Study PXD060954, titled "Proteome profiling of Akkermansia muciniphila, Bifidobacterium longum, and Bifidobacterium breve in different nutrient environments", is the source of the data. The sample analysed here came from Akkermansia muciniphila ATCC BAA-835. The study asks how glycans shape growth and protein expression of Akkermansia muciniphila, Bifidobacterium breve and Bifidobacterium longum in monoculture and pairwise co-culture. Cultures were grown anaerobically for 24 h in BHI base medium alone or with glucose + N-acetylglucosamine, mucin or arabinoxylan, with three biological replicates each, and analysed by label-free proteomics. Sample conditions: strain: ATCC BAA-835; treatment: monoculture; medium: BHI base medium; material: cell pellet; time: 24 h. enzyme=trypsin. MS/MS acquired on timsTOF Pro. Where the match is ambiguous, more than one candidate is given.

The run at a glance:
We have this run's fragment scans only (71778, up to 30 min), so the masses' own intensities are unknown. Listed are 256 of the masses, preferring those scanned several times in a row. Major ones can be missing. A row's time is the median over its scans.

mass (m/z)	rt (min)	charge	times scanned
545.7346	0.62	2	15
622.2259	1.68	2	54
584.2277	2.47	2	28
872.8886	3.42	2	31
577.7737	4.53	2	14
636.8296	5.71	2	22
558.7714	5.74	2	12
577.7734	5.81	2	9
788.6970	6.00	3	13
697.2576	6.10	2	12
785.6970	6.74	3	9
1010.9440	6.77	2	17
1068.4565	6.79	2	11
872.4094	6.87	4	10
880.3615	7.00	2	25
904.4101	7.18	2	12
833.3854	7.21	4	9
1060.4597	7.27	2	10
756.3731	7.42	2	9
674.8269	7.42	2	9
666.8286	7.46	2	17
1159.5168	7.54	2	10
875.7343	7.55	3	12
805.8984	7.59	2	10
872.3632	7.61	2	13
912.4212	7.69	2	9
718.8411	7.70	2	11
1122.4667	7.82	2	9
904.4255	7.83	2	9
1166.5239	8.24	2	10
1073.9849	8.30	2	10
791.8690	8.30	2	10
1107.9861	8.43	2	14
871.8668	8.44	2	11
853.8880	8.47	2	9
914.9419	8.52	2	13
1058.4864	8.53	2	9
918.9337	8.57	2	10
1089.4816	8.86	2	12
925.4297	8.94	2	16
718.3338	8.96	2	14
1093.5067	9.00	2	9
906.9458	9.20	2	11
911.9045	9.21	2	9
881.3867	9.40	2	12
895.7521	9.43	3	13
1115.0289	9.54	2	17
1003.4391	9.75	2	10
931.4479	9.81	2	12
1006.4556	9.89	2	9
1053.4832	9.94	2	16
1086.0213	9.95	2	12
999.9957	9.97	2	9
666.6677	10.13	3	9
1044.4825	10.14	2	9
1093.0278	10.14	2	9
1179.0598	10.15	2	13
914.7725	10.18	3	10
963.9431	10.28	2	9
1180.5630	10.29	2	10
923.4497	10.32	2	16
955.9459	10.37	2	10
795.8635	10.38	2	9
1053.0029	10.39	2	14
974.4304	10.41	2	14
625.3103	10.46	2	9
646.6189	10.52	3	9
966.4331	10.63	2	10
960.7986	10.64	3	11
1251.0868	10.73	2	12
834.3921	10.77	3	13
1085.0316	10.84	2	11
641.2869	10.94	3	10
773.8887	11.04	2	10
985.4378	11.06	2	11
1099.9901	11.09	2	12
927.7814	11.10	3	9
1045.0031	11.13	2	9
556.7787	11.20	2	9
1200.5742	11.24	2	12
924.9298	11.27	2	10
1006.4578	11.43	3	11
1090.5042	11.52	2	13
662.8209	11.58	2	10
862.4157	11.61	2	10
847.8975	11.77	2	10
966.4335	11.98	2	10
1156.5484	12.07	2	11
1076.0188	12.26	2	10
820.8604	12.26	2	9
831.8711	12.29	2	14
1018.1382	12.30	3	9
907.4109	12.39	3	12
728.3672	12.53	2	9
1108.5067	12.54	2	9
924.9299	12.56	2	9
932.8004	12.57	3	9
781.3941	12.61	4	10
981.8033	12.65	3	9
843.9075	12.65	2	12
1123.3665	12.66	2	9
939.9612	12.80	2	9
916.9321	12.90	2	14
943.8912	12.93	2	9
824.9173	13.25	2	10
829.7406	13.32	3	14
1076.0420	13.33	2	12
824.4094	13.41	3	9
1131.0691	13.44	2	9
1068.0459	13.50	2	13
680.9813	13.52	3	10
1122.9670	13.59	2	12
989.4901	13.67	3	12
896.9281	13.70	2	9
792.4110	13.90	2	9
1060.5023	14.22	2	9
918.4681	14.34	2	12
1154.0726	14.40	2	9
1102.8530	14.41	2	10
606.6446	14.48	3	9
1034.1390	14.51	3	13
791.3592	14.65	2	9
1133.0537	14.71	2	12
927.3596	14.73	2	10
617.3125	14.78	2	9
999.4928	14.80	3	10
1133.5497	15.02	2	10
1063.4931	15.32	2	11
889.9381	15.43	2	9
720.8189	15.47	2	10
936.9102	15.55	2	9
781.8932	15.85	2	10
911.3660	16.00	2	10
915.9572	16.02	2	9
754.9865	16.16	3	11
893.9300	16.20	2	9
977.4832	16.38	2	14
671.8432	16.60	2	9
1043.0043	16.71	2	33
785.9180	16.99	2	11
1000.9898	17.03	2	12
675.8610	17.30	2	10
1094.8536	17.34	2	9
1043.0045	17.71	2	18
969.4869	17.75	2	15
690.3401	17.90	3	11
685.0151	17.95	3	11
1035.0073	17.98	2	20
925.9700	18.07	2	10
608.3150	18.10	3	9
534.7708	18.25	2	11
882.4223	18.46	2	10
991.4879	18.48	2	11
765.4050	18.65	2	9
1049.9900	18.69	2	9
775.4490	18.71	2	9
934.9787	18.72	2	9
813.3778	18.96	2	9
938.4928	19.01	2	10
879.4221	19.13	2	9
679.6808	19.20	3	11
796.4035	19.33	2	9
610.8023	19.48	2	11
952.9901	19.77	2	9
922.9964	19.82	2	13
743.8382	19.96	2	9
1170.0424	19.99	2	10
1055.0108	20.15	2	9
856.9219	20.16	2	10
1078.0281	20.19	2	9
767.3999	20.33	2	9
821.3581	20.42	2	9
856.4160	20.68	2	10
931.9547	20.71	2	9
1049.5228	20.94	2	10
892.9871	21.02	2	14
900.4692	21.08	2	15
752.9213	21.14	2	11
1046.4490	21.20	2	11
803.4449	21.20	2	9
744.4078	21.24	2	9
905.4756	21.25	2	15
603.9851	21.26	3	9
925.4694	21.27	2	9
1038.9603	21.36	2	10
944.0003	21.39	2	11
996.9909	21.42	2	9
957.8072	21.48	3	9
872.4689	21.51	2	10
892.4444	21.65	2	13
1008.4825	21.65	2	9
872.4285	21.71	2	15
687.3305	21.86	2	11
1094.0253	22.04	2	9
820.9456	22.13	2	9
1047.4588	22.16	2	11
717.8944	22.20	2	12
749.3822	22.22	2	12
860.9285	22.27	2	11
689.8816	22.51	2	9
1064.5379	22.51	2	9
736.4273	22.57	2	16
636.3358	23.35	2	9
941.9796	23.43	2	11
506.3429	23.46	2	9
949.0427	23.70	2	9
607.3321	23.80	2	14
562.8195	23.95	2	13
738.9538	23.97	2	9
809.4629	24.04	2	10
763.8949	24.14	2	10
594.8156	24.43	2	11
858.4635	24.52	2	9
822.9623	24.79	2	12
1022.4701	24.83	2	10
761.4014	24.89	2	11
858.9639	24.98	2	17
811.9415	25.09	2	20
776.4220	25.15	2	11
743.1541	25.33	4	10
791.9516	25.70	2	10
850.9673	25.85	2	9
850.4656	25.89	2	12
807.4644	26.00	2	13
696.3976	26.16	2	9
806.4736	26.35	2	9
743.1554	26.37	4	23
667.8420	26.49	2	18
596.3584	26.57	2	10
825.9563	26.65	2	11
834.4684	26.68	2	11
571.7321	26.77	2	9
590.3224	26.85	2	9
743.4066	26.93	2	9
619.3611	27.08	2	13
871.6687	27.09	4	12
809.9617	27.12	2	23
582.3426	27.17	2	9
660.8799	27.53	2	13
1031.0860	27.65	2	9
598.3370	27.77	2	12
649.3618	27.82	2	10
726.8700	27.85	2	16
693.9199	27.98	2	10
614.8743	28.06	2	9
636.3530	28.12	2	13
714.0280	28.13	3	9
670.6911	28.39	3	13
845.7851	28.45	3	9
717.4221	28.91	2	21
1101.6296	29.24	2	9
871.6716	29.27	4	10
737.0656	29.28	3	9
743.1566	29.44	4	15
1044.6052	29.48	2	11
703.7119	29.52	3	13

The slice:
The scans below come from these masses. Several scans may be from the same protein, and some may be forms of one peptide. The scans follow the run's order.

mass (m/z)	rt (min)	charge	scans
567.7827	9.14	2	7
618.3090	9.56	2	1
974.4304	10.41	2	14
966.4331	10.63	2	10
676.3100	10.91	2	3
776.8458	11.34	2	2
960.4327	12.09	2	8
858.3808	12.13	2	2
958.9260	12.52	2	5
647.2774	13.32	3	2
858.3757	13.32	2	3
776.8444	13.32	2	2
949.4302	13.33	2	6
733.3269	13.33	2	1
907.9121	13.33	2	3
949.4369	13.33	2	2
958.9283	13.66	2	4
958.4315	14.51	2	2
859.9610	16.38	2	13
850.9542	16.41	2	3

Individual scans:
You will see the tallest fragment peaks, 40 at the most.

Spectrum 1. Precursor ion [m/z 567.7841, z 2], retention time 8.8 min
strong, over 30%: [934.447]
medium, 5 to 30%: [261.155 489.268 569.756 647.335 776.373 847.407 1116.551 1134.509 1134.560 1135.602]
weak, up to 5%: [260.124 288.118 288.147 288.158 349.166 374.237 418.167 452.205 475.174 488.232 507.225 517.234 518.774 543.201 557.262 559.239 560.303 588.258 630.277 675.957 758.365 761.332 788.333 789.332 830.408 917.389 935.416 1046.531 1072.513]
Fragment annotation: 261.155 [y2], 374.237 [y3], 489.268 [y4], 560.303 [y5], 647.335 [y6], 776.373 [y7], 847.407 [y8], 934.447 [y9], 288.158 [b3], 488.232 [b5], 761.332 [b8], 758.365 [y7-H2O], 557.262 [b6-H2O], 1134.560 [precursor], 288.118 [internal SAE]
Likeliest peptide: TVSAESADLNK 0.99
Protein: Outer membrane autotransporter barrel domain protein (Amuc_0687, B2UPY9)

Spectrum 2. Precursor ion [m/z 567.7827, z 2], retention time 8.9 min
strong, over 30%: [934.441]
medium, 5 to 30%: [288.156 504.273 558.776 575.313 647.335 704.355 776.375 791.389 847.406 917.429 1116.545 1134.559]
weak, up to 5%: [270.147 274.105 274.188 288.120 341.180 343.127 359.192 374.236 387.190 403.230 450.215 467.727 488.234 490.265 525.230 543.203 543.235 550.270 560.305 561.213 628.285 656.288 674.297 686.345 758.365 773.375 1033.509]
Same precursor as scan 1 and at about the same time. Recurring here: that scan's b3, b5, y3, y5, y6, y7, y8 and y9.
Fragment annotation: 374.236 [y3], 560.305 [y5], 647.335 [y6], 776.375 [y7], 847.406 [y8], 934.441 [y9], 467.727 [y9++], 1033.509 [y10], 288.156 [b3], 359.192 [b4], 488.234 [b5], 758.365 [y7-H2O], 917.429 [y9-NH3], 270.147 [b3-H2O], 341.180 [b4-H2O], 628.285 [b7-H2O], 558.776 [precursor-H2O++], 1134.559 [precursor], 274.105 [internal SAD], 288.120 [internal SAE]
Likeliest peptide: TVSAESADLNK 0.99
Protein: Outer membrane autotransporter barrel domain protein (Amuc_0687, B2UPY9)

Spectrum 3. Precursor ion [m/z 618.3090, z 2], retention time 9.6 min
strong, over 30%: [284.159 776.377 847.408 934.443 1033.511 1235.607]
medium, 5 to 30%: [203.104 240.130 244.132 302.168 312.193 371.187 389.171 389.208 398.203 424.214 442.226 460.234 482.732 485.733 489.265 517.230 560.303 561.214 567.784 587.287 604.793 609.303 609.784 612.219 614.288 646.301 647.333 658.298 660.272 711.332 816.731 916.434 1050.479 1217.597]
Against scan 1, the neutral mass is about 101.05 Da heavier. Shared peaks include scan 1's y4, y5, y6, y7, y8 and y9. Moved by the same mass: that scan's b3 to 389.208 (b4 here).
Fragment annotation: 489.265 [y4], 560.303 [y5], 647.333 [y6], 776.377 [y7], 847.408 [y8], 424.214 [y8++], 934.443 [y9], 1033.511 [y10], 567.784 [y11++], 203.104 [b2], 302.168 [b3], 389.208 [b4], 460.234 [b5], 244.132 [y2-NH3], 916.434 [y9-H2O], 284.159 [b3-H2O], 371.187 [b4-H2O], 442.226 [b5-H2O], 658.298 [b7-H2O], 609.303 [precursor-H2O++], 609.784 [precursor-NH3++], 1235.607 [precursor]
Likeliest peptide: TTVSAESADLNK 0.99
Protein: Outer membrane autotransporter barrel domain protein (Amuc_0687, B2UPY9)

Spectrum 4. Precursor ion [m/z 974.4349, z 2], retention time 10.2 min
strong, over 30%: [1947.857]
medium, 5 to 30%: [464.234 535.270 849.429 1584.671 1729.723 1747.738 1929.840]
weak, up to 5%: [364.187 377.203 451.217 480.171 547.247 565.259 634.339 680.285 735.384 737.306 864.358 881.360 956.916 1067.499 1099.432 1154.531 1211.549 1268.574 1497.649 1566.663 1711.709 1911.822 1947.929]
Fragment annotation: 377.203 [y3], 464.234 [y4], 535.270 [y5], 634.339 [y6], 735.384 [y7], 849.429 [y8], 1067.499 [y9], 1154.531 [y10], 1211.549 [y11], 1268.574 [y12], 1497.649 [y14], 1584.671 [y15], 1747.738 [y16], 364.187 [b3], 451.217 [b4], 565.259 [b5], 680.285 [b6], 737.306 [b7], 881.360 [b9], 1099.432 [b10], 1566.663 [y15-H2O], 1729.723 [y16-H2O], 547.247 [b5-H2O], 1947.857 [precursor], 480.171 [internal YSND]
Likeliest peptide: TVYSNDGGSW[Dioxidation]NTVASTEK 0.90
Protein: Outer membrane autotransporter barrel domain protein (Amuc_0687, B2UPY9)

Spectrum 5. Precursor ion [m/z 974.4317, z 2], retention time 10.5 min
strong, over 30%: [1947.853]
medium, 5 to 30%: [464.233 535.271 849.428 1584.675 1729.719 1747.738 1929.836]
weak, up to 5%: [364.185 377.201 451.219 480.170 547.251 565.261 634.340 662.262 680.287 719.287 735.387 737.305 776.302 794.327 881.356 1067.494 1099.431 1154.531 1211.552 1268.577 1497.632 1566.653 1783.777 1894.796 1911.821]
Same precursor as scan 4 and at about the same time. Shared peaks include that scan's y8, y9, y10, y11, y12, y14, y15 and y16.
Fragment annotation: 377.201 [y3], 464.233 [y4], 535.271 [y5], 634.340 [y6], 735.387 [y7], 849.428 [y8], 1067.494 [y9], 1154.531 [y10], 1211.552 [y11], 1268.577 [y12], 1497.632 [y14], 1584.675 [y15], 1747.738 [y16], 364.185 [b3], 451.219 [b4], 565.261 [b5], 680.287 [b6], 737.305 [b7], 794.327 [b8], 881.356 [b9], 1099.431 [b10], 1566.653 [y15-H2O], 1729.719 [y16-H2O], 547.251 [b5-H2O], 1947.853 [precursor], 480.170 [internal YSND]
Likeliest peptide: TVYSNDGGSW[Dioxidation]NTVASTEK 0.90
Protein: Outer membrane autotransporter barrel domain protein (Amuc_0687, B2UPY9)

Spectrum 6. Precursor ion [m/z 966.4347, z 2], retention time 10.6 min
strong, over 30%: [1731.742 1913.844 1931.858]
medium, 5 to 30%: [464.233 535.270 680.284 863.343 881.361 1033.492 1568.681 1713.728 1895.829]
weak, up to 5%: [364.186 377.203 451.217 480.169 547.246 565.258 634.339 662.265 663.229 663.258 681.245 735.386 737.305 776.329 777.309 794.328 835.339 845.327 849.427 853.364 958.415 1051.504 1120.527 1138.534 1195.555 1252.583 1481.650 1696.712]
Relative to scan 5, this peptide measures about 15.99 Da lighter. The peaks in common include scan 5's b8, b9, y3, y4, y5, y6, y7 and y8. Moved by the same mass: scan 5's y9 to 1051.504, y10 to 1138.534, y11 to 1195.555, y12 to 1252.583, y14 to 1481.650.
Fragment annotation: 377.203 [y3], 464.233 [y4], 535.270 [y5], 634.339 [y6], 735.386 [y7], 849.427 [y8], 1051.504 [y9], 1138.534 [y10], 1195.555 [y11], 1252.583 [y12], 1481.650 [y14], 1568.681 [y15], 1731.742 [y16], 364.186 [b3], 451.217 [b4], 565.258 [b5], 680.284 [b6], 737.305 [b7], 794.328 [b8], 881.361 [b9], 1033.492 [y9-H2O], 1120.527 [y10-H2O], 1713.728 [y16-H2O], 547.246 [b5-H2O], 663.258 [b6-NH3], 777.309 [b8-NH3], 863.343 [b9-H2O], 853.364 [a9], 1931.858 [precursor], 480.169 [internal YSND]
Likeliest peptide: TVYSNDGGSW[Oxidation]NTVASTEK 0.90
Protein: Outer membrane autotransporter barrel domain protein (Amuc_0687, B2UPY9)

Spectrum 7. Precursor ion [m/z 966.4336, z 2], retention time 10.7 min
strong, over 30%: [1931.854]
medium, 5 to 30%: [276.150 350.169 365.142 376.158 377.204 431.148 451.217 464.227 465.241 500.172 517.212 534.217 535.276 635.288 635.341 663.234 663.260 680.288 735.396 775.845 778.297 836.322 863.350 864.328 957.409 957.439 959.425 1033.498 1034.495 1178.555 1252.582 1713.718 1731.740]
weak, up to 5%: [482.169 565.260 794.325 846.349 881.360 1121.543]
The same precursor as scan 6 and at about the same time. Recurring here: that scan's b8, b9, y3, y4, y5, y7, y12 and y16.
Fragment annotation: 276.150 [y2], 377.204 [y3], 464.227 [y4], 535.276 [y5], 735.396 [y7], 1252.582 [y12], 1731.740 [y16], 451.217 [b4], 565.260 [b5], 680.288 [b6], 794.325 [b8], 881.360 [b9], 1033.498 [y9-H2O], 1034.495 [y9-NH3], 1178.555 [y11-NH3], 775.845 [y15-H2O++], 1713.718 [y16-H2O], 663.260 [b6-NH3], 863.350 [b9-H2O], 864.328 [b9-NH3], 957.439 [precursor-H2O++], 1931.854 [precursor], 350.169 [internal VYS], 365.142 [internal YSN]
Likeliest peptide: TVYSNDGGSW[Oxidation]NTVASTEK 0.75
Protein: Outer membrane autotransporter barrel domain protein (Amuc_0687, B2UPY9), if the peptide is right

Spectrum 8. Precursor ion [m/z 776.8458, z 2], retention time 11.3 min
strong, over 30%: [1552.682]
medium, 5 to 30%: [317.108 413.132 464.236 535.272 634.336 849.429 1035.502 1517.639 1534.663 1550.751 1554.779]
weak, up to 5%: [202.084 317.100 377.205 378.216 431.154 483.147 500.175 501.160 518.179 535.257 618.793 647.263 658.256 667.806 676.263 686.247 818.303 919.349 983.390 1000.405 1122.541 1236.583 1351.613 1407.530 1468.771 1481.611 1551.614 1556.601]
Relative to scan 6, the neutral mass is about 379.18 Da lighter. Shared peaks include scan 6's y3, y4, y5, y6 and y8.
Fragment annotation: 377.205 [y3], 464.236 [y4], 535.272 [y5], 634.336 [y6], 849.429 [y8], 1035.502 [y9], 1122.541 [y10], 1236.583 [y12], 618.793 [y12++], 1351.613 [y13], 202.084 [b2], 317.108 [b3], 431.154 [b5], 518.179 [b6], 818.303 [b8], 919.349 [b9], 667.806 [y13-NH3++], 500.175 [b6-H2O], 501.160 [b6-NH3], 686.247 [b7-H2O], 1000.405 [b10-H2O], 1552.682 [precursor]
Likeliest peptide: SNDGGSWNTVASTEK 0.99
Protein: Outer membrane autotransporter barrel domain protein (Amuc_0687, B2UPY9)

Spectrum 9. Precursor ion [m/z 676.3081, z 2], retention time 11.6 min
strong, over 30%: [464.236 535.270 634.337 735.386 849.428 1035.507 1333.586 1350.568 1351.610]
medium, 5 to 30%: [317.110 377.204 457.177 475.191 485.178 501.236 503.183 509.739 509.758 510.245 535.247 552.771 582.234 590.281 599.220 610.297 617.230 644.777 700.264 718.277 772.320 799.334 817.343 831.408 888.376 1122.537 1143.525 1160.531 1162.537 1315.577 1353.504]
Relative to scan 8, this peptide measures about 201.08 Da lighter. The peaks in common include scan 8's y3, y4, y5, y6, y8, y9 and y10. Shifted by that mass: scan 8's b6 to 317.110 (b4 here), b8 to 617.230 (b6 here), b9 to 718.277 (b7 here).
Fragment annotation: 377.204 [y3], 464.236 [y4], 535.270 [y5], 634.337 [y6], 735.386 [y7], 849.428 [y8], 1035.507 [y9], 1122.537 [y10], 590.281 [y11++], 317.110 [b4], 503.183 [b5], 617.230 [b6], 718.277 [b7], 817.343 [b8], 888.376 [b9], 831.408 [y8-H2O], 509.739 [y9-NH3++], 552.771 [y10-H2O++], 1162.537 [y11-NH3], 485.178 [b5-H2O], 599.220 [b6-H2O], 700.264 [b7-H2O], 799.334 [b8-H2O], 475.191 [a5], 1351.610 [precursor], 510.245 [y9-NH3++ isotope]
Likeliest peptide: DGGSWNTVASTEK 0.99
Protein: Outer membrane autotransporter barrel domain protein (Amuc_0687, B2UPY9)

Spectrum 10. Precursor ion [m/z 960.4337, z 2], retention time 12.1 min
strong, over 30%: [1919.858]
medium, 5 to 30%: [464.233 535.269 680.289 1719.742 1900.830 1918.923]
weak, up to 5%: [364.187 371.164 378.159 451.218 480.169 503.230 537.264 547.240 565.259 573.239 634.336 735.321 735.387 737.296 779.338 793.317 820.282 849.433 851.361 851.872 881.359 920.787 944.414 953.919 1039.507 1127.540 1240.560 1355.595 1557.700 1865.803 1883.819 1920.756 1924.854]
Compared with scan 6, the neutral mass is about 12.00 Da lighter. Shared peaks include scan 6's b6, b7, b9, y4, y5, y6, y7 and y8. Shifted by that mass: that scan's y9 to 1039.507, y12 to 1240.560, y16 to 1719.742.
Fragment annotation: 464.233 [y4], 535.269 [y5], 634.336 [y6], 735.387 [y7], 849.433 [y8], 1039.507 [y9], 1240.560 [y12], 1355.595 [y13], 735.321 [y14++], 1719.742 [y16], 364.187 [b3], 451.218 [b4], 565.259 [b5], 680.289 [b6], 737.296 [b7], 881.359 [b9], 851.361 [y16-H2O++], 851.872 [y16-NH3++], 537.264 [a5], 1919.858 [precursor], 480.169 [internal YSND]
Likeliest peptide: TVYSNDGGSW[Trp->Kynurenin]NTVASTEK 0.90
Protein: Outer membrane autotransporter barrel domain protein (Amuc_0687, B2UPY9)

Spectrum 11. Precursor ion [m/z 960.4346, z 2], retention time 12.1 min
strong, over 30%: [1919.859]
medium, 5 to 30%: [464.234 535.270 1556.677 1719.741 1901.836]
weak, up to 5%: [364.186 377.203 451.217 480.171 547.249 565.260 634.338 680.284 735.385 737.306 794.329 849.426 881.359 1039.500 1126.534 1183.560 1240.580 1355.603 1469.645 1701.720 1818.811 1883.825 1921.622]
Same precursor as scan 10 and at about the same time. The peaks in common include that scan's y5, y6, y7, y8, y9, y12, y13 and y16.
Fragment annotation: 377.203 [y3], 464.234 [y4], 535.270 [y5], 634.338 [y6], 735.385 [y7], 849.426 [y8], 1039.500 [y9], 1126.534 [y10], 1183.560 [y11], 1240.580 [y12], 1355.603 [y13], 1469.645 [y14], 1556.677 [y15], 1719.741 [y16], 1818.811 [y17], 364.186 [b3], 451.217 [b4], 565.260 [b5], 680.284 [b6], 737.306 [b7], 794.329 [b8], 881.359 [b9], 1701.720 [y16-H2O], 547.249 [b5-H2O], 1919.859 [precursor], 480.171 [internal YSND]
Likeliest peptide: TVYSNDGGSW[Trp->Kynurenin]NTVASTEK 0.90
Protein: Outer membrane autotransporter barrel domain protein (Amuc_0687, B2UPY9)

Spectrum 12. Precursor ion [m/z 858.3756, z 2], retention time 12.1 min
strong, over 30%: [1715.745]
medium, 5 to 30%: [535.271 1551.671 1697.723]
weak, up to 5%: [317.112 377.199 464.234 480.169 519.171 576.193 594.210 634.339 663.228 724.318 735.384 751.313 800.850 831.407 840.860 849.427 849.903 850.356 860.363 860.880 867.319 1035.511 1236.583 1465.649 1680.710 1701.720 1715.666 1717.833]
Compared with scan 8, the neutral mass is about 163.06 Da heavier. Shared peaks include scan 8's y3, y4, y5, y6, y8, y9 and y12. Moved by the same mass: scan 8's b3 to 480.169 (b4 here), b5 to 594.210 (b6 here).
Fragment annotation: 377.199 [y3], 464.234 [y4], 535.271 [y5], 634.339 [y6], 735.384 [y7], 849.427 [y8], 1035.511 [y9], 1236.583 [y12], 1465.649 [y14], 480.169 [b4], 594.210 [b6], 867.319 [b8], 831.407 [y8-H2O], 724.318 [y14-H2O++], 663.228 [b7-H2O], 1715.745 [precursor]
Likeliest peptide: YSNDGGSWNTVASTEK 0.99
Protein: Outer membrane autotransporter barrel domain protein (Amuc_0687, B2UPY9)

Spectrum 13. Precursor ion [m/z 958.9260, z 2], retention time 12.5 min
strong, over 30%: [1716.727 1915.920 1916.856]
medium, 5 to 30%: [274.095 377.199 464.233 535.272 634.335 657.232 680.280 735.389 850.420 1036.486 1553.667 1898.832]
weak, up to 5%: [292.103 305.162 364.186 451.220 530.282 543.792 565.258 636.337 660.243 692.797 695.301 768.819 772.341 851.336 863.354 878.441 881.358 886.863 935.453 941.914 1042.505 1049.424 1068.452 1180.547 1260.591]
Compared with scan 10, this peptide measures about 3.02 Da lighter. Shared peaks include scan 10's b4, b5, b6, b9, y4, y5, y6 and y7. Shifted by that mass: that scan's y9 to 1036.486, y16 to 1716.727.
Fragment annotation: 377.199 [y3], 464.233 [y4], 535.272 [y5], 634.335 [y6], 735.389 [y7], 850.420 [y8], 1036.486 [y9], 1180.547 [y11], 1553.667 [y15], 1716.727 [y16], 364.186 [b3], 451.220 [b4], 565.258 [b5], 680.280 [b6], 881.358 [b9], 768.819 [y15-NH3++], 863.354 [b9-H2O], 1049.424 [b10-H2O], 1916.856 [precursor]
Likeliest peptide: TVYSNDGGSWN[Deamidated]TVASTEK 0.99
Protein: Outer membrane autotransporter barrel domain protein (Amuc_0687, B2UPY9)

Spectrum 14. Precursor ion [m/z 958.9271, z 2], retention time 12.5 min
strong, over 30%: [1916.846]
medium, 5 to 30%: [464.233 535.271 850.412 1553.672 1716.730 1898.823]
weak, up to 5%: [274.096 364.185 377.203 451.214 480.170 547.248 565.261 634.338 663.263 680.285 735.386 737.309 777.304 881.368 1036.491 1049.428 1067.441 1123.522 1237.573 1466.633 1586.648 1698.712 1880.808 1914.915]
Same precursor as scan 13 and at about the same time. Recurring here: scan 13's y4, y5, y6, y7, y8, y9, y15 and y16.
Fragment annotation: 377.203 [y3], 464.233 [y4], 535.271 [y5], 634.338 [y6], 735.386 [y7], 850.412 [y8], 1036.491 [y9], 1123.522 [y10], 1237.573 [y12], 1466.633 [y14], 1553.672 [y15], 1716.730 [y16], 364.185 [b3], 451.214 [b4], 565.261 [b5], 680.285 [b6], 737.309 [b7], 881.368 [b9], 1067.441 [b10], 1698.712 [y16-H2O], 547.248 [b5-H2O], 663.263 [b6-NH3], 777.304 [b8-NH3], 1049.428 [b10-H2O], 1916.846 [precursor], 480.170 [internal YSND]
Likeliest peptide: TVYSNDGGSWN[Deamidated]TVASTEK 0.99
Protein: Outer membrane autotransporter barrel domain protein (Amuc_0687, B2UPY9)

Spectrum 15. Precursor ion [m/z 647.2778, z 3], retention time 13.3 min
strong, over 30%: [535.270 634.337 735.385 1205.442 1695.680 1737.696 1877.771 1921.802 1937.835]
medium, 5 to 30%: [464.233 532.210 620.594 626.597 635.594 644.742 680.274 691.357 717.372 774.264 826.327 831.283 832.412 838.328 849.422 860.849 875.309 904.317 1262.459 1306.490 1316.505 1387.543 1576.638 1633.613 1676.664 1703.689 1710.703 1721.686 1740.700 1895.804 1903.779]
Fragment annotation: 464.233 [y4], 535.270 [y5], 634.337 [y6], 735.385 [y7], 849.422 [y8], 1576.638 [y15], 1205.442 [b11], 1306.490 [b12], 717.372 [y7-H2O], 1721.686 [y16-H2O], 1387.543 [b13-H2O]
Likeliest peptide: TVYSNDGGSWNTVASTEK, carrying an aluminium ion in place of three protons (+23.958 Da) at an undetermined site 0.40
Protein: Outer membrane autotransporter barrel domain protein (Amuc_0687, B2UPY9), if the peptide is right

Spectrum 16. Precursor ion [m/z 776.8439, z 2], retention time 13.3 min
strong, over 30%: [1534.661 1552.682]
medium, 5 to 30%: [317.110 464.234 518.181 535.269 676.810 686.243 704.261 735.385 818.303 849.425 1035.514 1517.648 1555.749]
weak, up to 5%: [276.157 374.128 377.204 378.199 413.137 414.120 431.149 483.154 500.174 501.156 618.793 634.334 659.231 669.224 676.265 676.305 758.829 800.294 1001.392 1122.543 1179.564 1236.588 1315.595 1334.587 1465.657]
The same precursor as scan 8, but 2 min later. Recurring here: that scan's y4, y5, y6, y8, y9, y10, y12 and y12++.
Fragment annotation: 276.157 [y2], 377.204 [y3], 464.234 [y4], 535.269 [y5], 634.334 [y6], 735.385 [y7], 849.425 [y8], 1035.514 [y9], 1122.543 [y10], 1179.564 [y11], 1236.588 [y12], 618.793 [y12++], 676.305 [y13++], 1465.657 [y14], 317.110 [b3], 374.128 [b4], 431.149 [b5], 518.181 [b6], 704.261 [b7], 818.303 [b8], 1334.587 [y13-NH3], 413.137 [b5-H2O], 414.120 [b5-NH3], 500.174 [b6-H2O], 501.156 [b6-NH3], 686.243 [b7-H2O], 800.294 [b8-H2O], 1001.392 [b10-NH3], 676.265 [a7], 1552.682 [precursor], 676.810 [y13++ isotope]
Likeliest peptide: SNDGGSWNTVASTEK 0.99
Protein: Outer membrane autotransporter barrel domain protein (Amuc_0687, B2UPY9)

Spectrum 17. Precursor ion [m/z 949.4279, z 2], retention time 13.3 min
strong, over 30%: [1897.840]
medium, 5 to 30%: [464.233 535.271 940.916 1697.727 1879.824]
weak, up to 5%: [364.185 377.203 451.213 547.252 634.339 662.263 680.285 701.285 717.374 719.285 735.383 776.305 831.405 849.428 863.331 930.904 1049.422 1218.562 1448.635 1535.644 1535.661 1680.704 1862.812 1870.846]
Compared with scan 13, this peptide measures about 19.00 Da lighter. The peaks in common include that scan's b3, b4, b6, y3, y4, y5, y6 and y7. Shifted by that mass: that scan's y16 to 1697.727.
Fragment annotation: 377.203 [y3], 464.233 [y4], 535.271 [y5], 634.339 [y6], 735.383 [y7], 849.428 [y8], 1218.562 [y12], 1697.727 [y16], 364.185 [b3], 451.213 [b4], 680.285 [b6], 1049.422 [b10], 717.374 [y7-H2O], 831.405 [y8-H2O], 1680.704 [y16-NH3], 547.252 [b5-H2O], 719.285 [b7-H2O], 776.305 [b8-H2O], 940.916 [precursor-NH3++], 1897.840 [precursor]
Likeliest peptide: TVYSNDGGS[Dehydrated]WNTVASTEK 0.50; alternatively TVYSND[Dehydrated]GGSWNTVASTEK 0.10
Protein: Outer membrane autotransporter barrel domain protein (Amuc_0687, B2UPY9), if the peptide is right

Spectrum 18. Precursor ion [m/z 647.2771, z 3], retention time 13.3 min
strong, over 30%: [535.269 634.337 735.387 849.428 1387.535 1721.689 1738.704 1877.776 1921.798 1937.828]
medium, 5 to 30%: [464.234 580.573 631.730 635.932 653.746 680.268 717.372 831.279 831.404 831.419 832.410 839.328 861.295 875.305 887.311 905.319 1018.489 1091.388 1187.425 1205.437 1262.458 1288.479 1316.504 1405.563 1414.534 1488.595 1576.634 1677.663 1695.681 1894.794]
Fragment annotation: 464.234 [y4], 535.269 [y5], 634.337 [y6], 735.387 [y7], 849.428 [y8], 1576.634 [y15], 580.573 [y16+++], 905.319 [b9], 1091.388 [b10], 1205.437 [b11], 1405.563 [b13], 717.372 [y7-H2O], 831.419 [y8-H2O], 832.410 [y8-NH3], 1018.489 [y9-NH3], 1721.689 [y16-H2O], 887.311 [b9-H2O], 1187.425 [b11-H2O], 1288.479 [b12-H2O], 1387.535 [b13-H2O]
Likeliest peptide: TVYSNDGGSWNTVASTEK, carrying an aluminium ion in place of three protons (+23.958 Da) at an undetermined site 0.40
Protein: Outer membrane autotransporter barrel domain protein (Amuc_0687, B2UPY9), if the peptide is right

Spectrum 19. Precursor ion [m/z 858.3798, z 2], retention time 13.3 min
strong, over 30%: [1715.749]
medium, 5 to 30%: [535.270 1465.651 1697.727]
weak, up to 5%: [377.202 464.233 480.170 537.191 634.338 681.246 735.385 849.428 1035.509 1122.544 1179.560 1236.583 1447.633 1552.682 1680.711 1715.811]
Same precursor as scan 12. Recurring here: that scan's y4, y5, y6, y7, y8, y9, y12 and y14.
Fragment annotation: 377.202 [y3], 464.233 [y4], 535.270 [y5], 634.338 [y6], 735.385 [y7], 849.428 [y8], 1035.509 [y9], 1122.544 [y10], 1179.560 [y11], 1236.583 [y12], 1465.651 [y14], 1552.682 [y15], 480.170 [b4], 537.191 [b5], 681.246 [b7], 1447.633 [y14-H2O], 1715.749 [precursor]
Likeliest peptide: YSNDGGSWNTVASTEK 0.99
Protein: Outer membrane autotransporter barrel domain protein (Amuc_0687, B2UPY9)

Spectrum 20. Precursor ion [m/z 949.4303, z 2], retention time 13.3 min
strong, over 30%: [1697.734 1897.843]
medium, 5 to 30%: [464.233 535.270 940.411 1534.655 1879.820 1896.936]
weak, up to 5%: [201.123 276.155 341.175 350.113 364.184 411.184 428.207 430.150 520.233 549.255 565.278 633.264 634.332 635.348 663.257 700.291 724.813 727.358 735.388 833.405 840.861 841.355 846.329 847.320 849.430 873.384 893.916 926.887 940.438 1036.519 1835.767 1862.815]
Fragment annotation: 276.155 [y2], 464.233 [y4], 535.270 [y5], 634.332 [y6], 735.388 [y7], 849.430 [y8], 1534.655 [y15], 1697.734 [y16], 201.123 [b2], 364.184 [b3], 840.861 [y16-NH3++], 663.257 [b6-NH3], 846.329 [b9-NH3], 940.438 [precursor-H2O++], 1897.843 [precursor]
Likeliest peptide: TVYSNDGGS[Dehydrated]WNTVASTEK 0.30
Protein: Outer membrane autotransporter barrel domain protein (Amuc_0687, B2UPY9), if the peptide is right

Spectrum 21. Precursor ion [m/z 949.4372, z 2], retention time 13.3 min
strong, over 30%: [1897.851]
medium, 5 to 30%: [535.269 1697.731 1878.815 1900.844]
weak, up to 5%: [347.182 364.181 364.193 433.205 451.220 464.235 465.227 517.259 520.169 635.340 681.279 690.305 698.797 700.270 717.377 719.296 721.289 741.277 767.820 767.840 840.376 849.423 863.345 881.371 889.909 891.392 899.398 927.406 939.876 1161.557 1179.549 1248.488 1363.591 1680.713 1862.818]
Fragment annotation: 464.235 [y4], 535.269 [y5], 849.423 [y8], 1179.549 [y11], 767.840 [y15++], 1697.731 [y16], 364.181 [b3], 451.220 [b4], 719.296 [b7], 863.345 [b9], 1363.591 [b13], 517.259 [y5-H2O], 717.377 [y7-H2O], 1161.557 [y11-H2O], 1680.713 [y16-NH3], 840.376 [y16-H2O++], 889.909 [y17-H2O++], 433.205 [b4-H2O], 1897.851 [precursor]
Likeliest peptide: TVYSND[Dehydrated]GGSWNTVASTEK 0.15; alternatively TVYSNDGGSWNT[Dehydrated]VASTEK 0.10; alternatively TVYS[Dehydrated]NDGGSWNTVASTEK 0.05; alternatively TVYSNDGGS[Dehydrated]WNTVASTEK 0.05
Protein: Outer membrane autotransporter barrel domain protein (Amuc_0687, B2UPY9), if the peptide is right

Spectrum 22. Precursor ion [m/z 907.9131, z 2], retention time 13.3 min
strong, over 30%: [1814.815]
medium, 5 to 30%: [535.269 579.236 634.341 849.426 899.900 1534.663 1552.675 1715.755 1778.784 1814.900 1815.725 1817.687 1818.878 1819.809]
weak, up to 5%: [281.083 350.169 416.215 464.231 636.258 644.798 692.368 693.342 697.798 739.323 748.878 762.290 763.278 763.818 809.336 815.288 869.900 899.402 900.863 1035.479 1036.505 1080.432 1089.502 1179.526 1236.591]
Compared with scan 19, this peptide measures about 99.07 Da heavier. Recurring here: scan 19's y4, y5, y6, y8, y12 and y15. Moved by the same mass: that scan's b4 to 579.236 (b5 here), b5 to 636.258 (b6 here).
Fragment annotation: 464.231 [y4], 535.269 [y5], 634.341 [y6], 849.426 [y8], 1236.591 [y12], 1552.675 [y15], 1715.755 [y16], 350.169 [b3], 579.236 [b5], 636.258 [b6], 1080.432 [b10], 416.215 [y8-H2O++], 1534.663 [y15-H2O], 763.278 [b8-NH3], 899.402 [precursor-NH3++], 1814.815 [precursor]
Likeliest peptide: VYSNDGGSWNTVASTEK 0.99
Protein: Outer membrane autotransporter barrel domain protein (Amuc_0687, B2UPY9)

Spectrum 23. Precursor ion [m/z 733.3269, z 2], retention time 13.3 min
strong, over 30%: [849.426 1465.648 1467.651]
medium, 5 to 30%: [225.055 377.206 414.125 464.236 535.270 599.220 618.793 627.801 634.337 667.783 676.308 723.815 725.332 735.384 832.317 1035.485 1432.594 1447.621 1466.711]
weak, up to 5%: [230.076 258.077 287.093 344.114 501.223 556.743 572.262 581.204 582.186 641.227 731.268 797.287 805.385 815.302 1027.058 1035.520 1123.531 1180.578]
Compared with scan 16, this peptide measures about 87.03 Da lighter. Shared peaks include that scan's y3, y4, y5, y6, y7, y8, y12++ and y13++. Shifted by that mass: that scan's b3 to 230.076 (b2 here), b4 to 287.093 (b3 here), b5 to 344.114 (b4 here), b8 to 731.268 (b7 here).
Fragment annotation: 377.206 [y3], 464.236 [y4], 535.270 [y5], 634.337 [y6], 735.384 [y7], 849.426 [y8], 618.793 [y12++], 676.308 [y13++], 230.076 [b2], 287.093 [b3], 344.114 [b4], 731.268 [b7], 832.317 [b8], 414.125 [b5-NH3], 599.220 [b6-H2O], 815.302 [b8-NH3], 1465.648 [precursor]
Likeliest peptide: NDGGSWNTVASTEK 0.99
Protein: Outer membrane autotransporter barrel domain protein (Amuc_0687, B2UPY9)

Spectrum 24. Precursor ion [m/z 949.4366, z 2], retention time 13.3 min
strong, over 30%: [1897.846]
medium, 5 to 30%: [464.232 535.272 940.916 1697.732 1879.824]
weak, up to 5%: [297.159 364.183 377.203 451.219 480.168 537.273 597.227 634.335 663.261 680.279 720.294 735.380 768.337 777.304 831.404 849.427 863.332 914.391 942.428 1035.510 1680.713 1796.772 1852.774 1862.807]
Relative to scan 13, the neutral mass is about 18.98 Da lighter. Shared peaks include scan 13's b3, b4, b6, y3, y4, y5, y6 and y7. Shifted by that mass: scan 13's y16 to 1697.732.
Fragment annotation: 377.203 [y3], 464.232 [y4], 535.272 [y5], 634.335 [y6], 735.380 [y7], 849.427 [y8], 1035.510 [y9], 1697.732 [y16], 1796.772 [y17], 364.183 [b3], 451.219 [b4], 680.279 [b6], 863.332 [b9], 831.404 [y8-H2O], 1680.713 [y16-NH3], 663.261 [b6-NH3], 720.294 [b7-NH3], 777.304 [b8-NH3], 940.916 [precursor-NH3++], 1897.846 [precursor], 480.168 [internal YSND]
Likeliest peptide: TVYSNDGGS[Dehydrated]WNTVASTEK 0.85
Protein: Outer membrane autotransporter barrel domain protein (Amuc_0687, B2UPY9)

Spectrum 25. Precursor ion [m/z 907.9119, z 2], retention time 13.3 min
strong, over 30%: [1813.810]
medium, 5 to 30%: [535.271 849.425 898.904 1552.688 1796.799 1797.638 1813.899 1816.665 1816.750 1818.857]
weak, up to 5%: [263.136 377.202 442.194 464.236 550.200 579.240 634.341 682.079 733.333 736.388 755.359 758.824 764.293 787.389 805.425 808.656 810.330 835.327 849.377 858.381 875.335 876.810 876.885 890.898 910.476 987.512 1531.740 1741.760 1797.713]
The same precursor as scan 22 and at about the same time. The peaks in common include that scan's b5, y4, y5, y6, y8 and y15.
Fragment annotation: 377.202 [y3], 464.236 [y4], 535.271 [y5], 634.341 [y6], 849.425 [y8], 733.333 [y14++], 1552.688 [y15], 858.381 [y16++], 263.136 [b2], 579.240 [b5], 849.377 [y16-H2O++], 898.904 [precursor-H2O++]
Likeliest peptide: VYSNDGGSWNTVASTEK 0.99
Protein: Outer membrane autotransporter barrel domain protein (Amuc_0687, B2UPY9)

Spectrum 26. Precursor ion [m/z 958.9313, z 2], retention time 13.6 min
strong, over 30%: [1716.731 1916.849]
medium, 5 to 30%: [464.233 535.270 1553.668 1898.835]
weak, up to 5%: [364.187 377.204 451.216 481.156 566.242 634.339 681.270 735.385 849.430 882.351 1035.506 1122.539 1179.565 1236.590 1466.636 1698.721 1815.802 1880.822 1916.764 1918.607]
The same precursor as scan 14. A modification may sit on another residue here, which would move the fragments between the two sites. Recurring here: that scan's y3, y4, y5, y6, y7, y14, y15 and y16.
Fragment annotation: 377.204 [y3], 464.233 [y4], 535.270 [y5], 634.339 [y6], 735.385 [y7], 849.430 [y8], 1035.506 [y9], 1122.539 [y10], 1179.565 [y11], 1236.590 [y12], 1466.636 [y14], 1553.668 [y15], 1716.731 [y16], 1815.802 [y17], 364.187 [b3], 451.216 [b4], 566.242 [b5], 681.270 [b6], 882.351 [b9], 1698.721 [y16-H2O], 1916.849 [precursor], 481.156 [internal YSN[Deamidated]D]
Likeliest peptide: TVYSN[Deamidated]DGGSWNTVASTEK 0.99
Protein: Outer membrane autotransporter barrel domain protein (Amuc_0687, B2UPY9)

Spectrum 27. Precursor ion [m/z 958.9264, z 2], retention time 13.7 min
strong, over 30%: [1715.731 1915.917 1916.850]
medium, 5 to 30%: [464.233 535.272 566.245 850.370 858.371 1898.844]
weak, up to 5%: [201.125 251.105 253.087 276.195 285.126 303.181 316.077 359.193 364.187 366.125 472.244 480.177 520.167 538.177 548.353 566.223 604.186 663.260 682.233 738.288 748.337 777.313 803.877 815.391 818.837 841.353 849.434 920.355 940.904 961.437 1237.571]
Same precursor as scan 13. A modification may sit on another residue here, which would move the fragments between the two sites. Recurring here: that scan's b3, y4 and y5.
Fragment annotation: 464.233 [y4], 535.272 [y5], 849.434 [y8], 201.125 [b2], 364.187 [b3], 566.245 [b5], 738.288 [b7], 359.193 [y3-H2O], 850.370 [y16-NH3++], 663.260 [b6-H2O], 777.313 [b8-H2O], 1916.850 [precursor]
Likeliest peptide: TVYSN[Deamidated]DGGSWNTVASTEK 0.85
Protein: Outer membrane autotransporter barrel domain protein (Amuc_0687, B2UPY9)

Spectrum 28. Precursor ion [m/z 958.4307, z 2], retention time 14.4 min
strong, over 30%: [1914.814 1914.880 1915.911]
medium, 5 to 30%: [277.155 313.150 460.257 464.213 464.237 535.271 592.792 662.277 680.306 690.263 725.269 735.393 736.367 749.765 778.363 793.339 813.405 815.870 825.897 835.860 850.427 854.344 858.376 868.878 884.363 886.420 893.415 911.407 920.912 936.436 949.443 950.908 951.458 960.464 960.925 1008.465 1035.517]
Relative to scan 13, the neutral mass is about 0.99 Da lighter. Shared peaks include scan 13's y4, y5 and y7. Moved by the same mass: scan 13's y9 to 1035.517.
Fragment annotation: 464.237 [y4], 535.271 [y5], 735.393 [y7], 1035.517 [y9], 858.376 [y16++], 662.277 [b6-H2O], 949.443 [precursor-H2O++]
Likeliest peptide: TVYSNDGGSWNTVASTEK 0.90
Protein: Outer membrane autotransporter barrel domain protein (Amuc_0687, B2UPY9)

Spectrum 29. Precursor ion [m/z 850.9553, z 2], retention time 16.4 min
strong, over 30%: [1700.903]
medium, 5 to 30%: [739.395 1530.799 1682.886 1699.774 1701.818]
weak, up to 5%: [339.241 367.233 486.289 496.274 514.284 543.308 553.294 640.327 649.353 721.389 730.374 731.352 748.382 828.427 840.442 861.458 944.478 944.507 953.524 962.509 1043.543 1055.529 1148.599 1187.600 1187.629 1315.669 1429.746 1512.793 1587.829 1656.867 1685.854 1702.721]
Fragment annotation: 748.382 [y7], 861.458 [y8], 962.509 [y9], 1187.629 [y12], 1429.746 [y14], 1530.799 [y15], 1587.829 [y16], 514.284 [b5], 640.327 [b7], 739.395 [b8], 840.442 [b9], 953.524 [b10], 730.374 [y7-H2O], 731.352 [y7-NH3], 944.507 [y9-H2O], 1512.793 [y15-H2O], 367.233 [b4-H2O], 496.274 [b5-H2O], 553.294 [b6-H2O], 721.389 [b8-H2O], 486.289 [a5], 1700.903 [precursor]
Likeliest peptide: LGTIEGS[Dehydrated]VTLGENTTVK 0.50; alternatively LGTIE[Dehydrated]GSVTLGENTTVK 0.20; alternatively LGT[Dehydrated]IEGSVTLGENTTVK 0.10
Protein: Outer membrane autotransporter barrel domain protein (Amuc_0687, B2UPY9), if the peptide is right

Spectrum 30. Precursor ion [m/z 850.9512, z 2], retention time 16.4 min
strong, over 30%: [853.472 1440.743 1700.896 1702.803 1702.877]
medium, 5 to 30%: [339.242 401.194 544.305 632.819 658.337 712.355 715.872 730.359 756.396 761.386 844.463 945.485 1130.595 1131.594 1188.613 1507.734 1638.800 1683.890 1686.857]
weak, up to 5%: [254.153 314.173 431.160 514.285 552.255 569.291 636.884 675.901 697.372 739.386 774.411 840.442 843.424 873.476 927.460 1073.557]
Fragment annotation: nothing assigned
Likeliest peptide: none found

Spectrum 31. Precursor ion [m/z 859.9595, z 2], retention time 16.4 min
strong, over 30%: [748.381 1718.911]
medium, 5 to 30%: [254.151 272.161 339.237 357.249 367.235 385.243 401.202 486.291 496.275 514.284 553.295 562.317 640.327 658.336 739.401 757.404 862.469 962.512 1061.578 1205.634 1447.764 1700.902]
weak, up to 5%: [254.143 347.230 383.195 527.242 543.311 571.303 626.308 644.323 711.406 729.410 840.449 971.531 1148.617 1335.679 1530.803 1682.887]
Fragment annotation: 347.230 [y3], 562.317 [y5], 748.381 [y7], 962.512 [y9], 1061.578 [y10], 1148.617 [y11], 1205.634 [y12], 1447.764 [y14], 272.161 [b3], 385.243 [b4], 514.284 [b5], 571.303 [b6], 658.336 [b7], 757.404 [b8], 971.531 [b10], 1530.803 [y15-H2O], 254.151 [b3-H2O], 367.235 [b4-H2O], 496.275 [b5-H2O], 553.295 [b6-H2O], 640.327 [b7-H2O], 739.401 [b8-H2O], 840.449 [b9-H2O], 357.249 [a4], 486.291 [a5], 543.311 [a6], 729.410 [a8], 1718.911 [precursor], 401.202 [internal GTIE]
Likeliest peptide: LGTIEGSVTLGENTTVK 0.99
Protein: Outer membrane autotransporter barrel domain protein (Amuc_0687, B2UPY9)

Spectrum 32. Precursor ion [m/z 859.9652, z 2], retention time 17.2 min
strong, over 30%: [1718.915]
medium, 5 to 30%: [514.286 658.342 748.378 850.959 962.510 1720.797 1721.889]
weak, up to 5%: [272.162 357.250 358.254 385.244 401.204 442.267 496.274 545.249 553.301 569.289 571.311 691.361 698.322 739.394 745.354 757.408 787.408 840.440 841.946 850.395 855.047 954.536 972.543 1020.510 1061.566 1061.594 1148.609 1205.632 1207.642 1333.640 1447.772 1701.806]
Same precursor as scan 31. Recurring here: that scan's b7, b8, y7, y9, y10, y11, y12 and y14.
Fragment annotation: 691.361 [y6], 748.378 [y7], 962.510 [y9], 1061.594 [y10], 1148.609 [y11], 1205.632 [y12], 1447.772 [y14], 272.162 [b3], 385.244 [b4], 514.286 [b5], 571.311 [b6], 658.342 [b7], 757.408 [b8], 496.274 [b5-H2O], 553.301 [b6-H2O], 739.394 [b8-H2O], 840.440 [b9-H2O], 357.250 [a4], 850.959 [precursor-H2O++], 1718.915 [precursor], 401.204 [internal GTIE]
Likeliest peptide: LGTIEGSVTLGENTTVK 0.90
Protein: Outer membrane autotransporter barrel domain protein (Amuc_0687, B2UPY9)

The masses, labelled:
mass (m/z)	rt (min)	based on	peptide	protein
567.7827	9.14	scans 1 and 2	TVSAESADLNK	Outer membrane autotransporter barrel domain protein (B2UPY9)
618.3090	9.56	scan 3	TTVSAESADLNK	Outer membrane autotransporter barrel domain protein (B2UPY9)
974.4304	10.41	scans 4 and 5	TVYSNDGGSW[Dioxidation]NTVASTEK	Outer membrane autotransporter barrel domain protein (B2UPY9)
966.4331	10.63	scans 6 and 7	TVYSNDGGSW[Oxidation]NTVASTEK	Outer membrane autotransporter barrel domain protein (B2UPY9)
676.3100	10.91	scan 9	DGGSWNTVASTEK	Outer membrane autotransporter barrel domain protein (B2UPY9)
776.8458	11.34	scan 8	SNDGGSWNTVASTEK	Outer membrane autotransporter barrel domain protein (B2UPY9)
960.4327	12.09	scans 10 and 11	TVYSNDGGSW[Trp->Kynurenin]NTVASTEK	Outer membrane autotransporter barrel domain protein (B2UPY9)
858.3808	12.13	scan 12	YSNDGGSWNTVASTEK	Outer membrane autotransporter barrel domain protein (B2UPY9)
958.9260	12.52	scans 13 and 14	TVYSNDGGSWN[Deamidated]TVASTEK	Outer membrane autotransporter barrel domain protein (B2UPY9)
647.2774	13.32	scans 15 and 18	TVYSNDGGSWNTVASTEK and an aluminium ion in place of three protons (+23.958 Da), position not fixed by the fragments (only a guess)	Outer membrane autotransporter barrel domain protein (B2UPY9), if the peptide is right
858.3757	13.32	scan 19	YSNDGGSWNTVASTEK	Outer membrane autotransporter barrel domain protein (B2UPY9)
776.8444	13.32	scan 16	SNDGGSWNTVASTEK	Outer membrane autotransporter barrel domain protein (B2UPY9)
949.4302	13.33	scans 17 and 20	TVYSNDGGS[Dehydrated]WNTVASTEK (uncertain)	Outer membrane autotransporter barrel domain protein (B2UPY9), if the peptide is right
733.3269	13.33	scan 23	NDGGSWNTVASTEK	Outer membrane autotransporter barrel domain protein (B2UPY9)
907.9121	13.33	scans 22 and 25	VYSNDGGSWNTVASTEK	Outer membrane autotransporter barrel domain protein (B2UPY9)
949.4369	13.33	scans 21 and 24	TVYSNDGGS[Dehydrated]WNTVASTEK	Outer membrane autotransporter barrel domain protein (B2UPY9)
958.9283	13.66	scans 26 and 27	TVYSN[Deamidated]DGGSWNTVASTEK	Outer membrane autotransporter barrel domain protein (B2UPY9)
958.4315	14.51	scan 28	TVYSNDGGSWNTVASTEK	Outer membrane autotransporter barrel domain protein (B2UPY9)
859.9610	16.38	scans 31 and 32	LGTIEGSVTLGENTTVK	Outer membrane autotransporter barrel domain protein (B2UPY9)
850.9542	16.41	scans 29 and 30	LGTIEGS[Dehydrated]VTLGENTTVK (uncertain)	Outer membrane autotransporter barrel domain protein (B2UPY9), if the peptide is right

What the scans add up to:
- Scans 1, 2, 3, 4, 5, 6, 8, 9, 10, 11, 12, 13, 14, 16, 19, 22, 23, 24, 25, 26, 27, 28, 31 and 32: 9 peptides of Outer membrane autotransporter barrel domain protein (Amuc_0687, B2UPY9). These scans cover residues 304-350 of its 1044 residues. Scans 7, 15, 17, 18, 20, 21 and 29 may belong here too.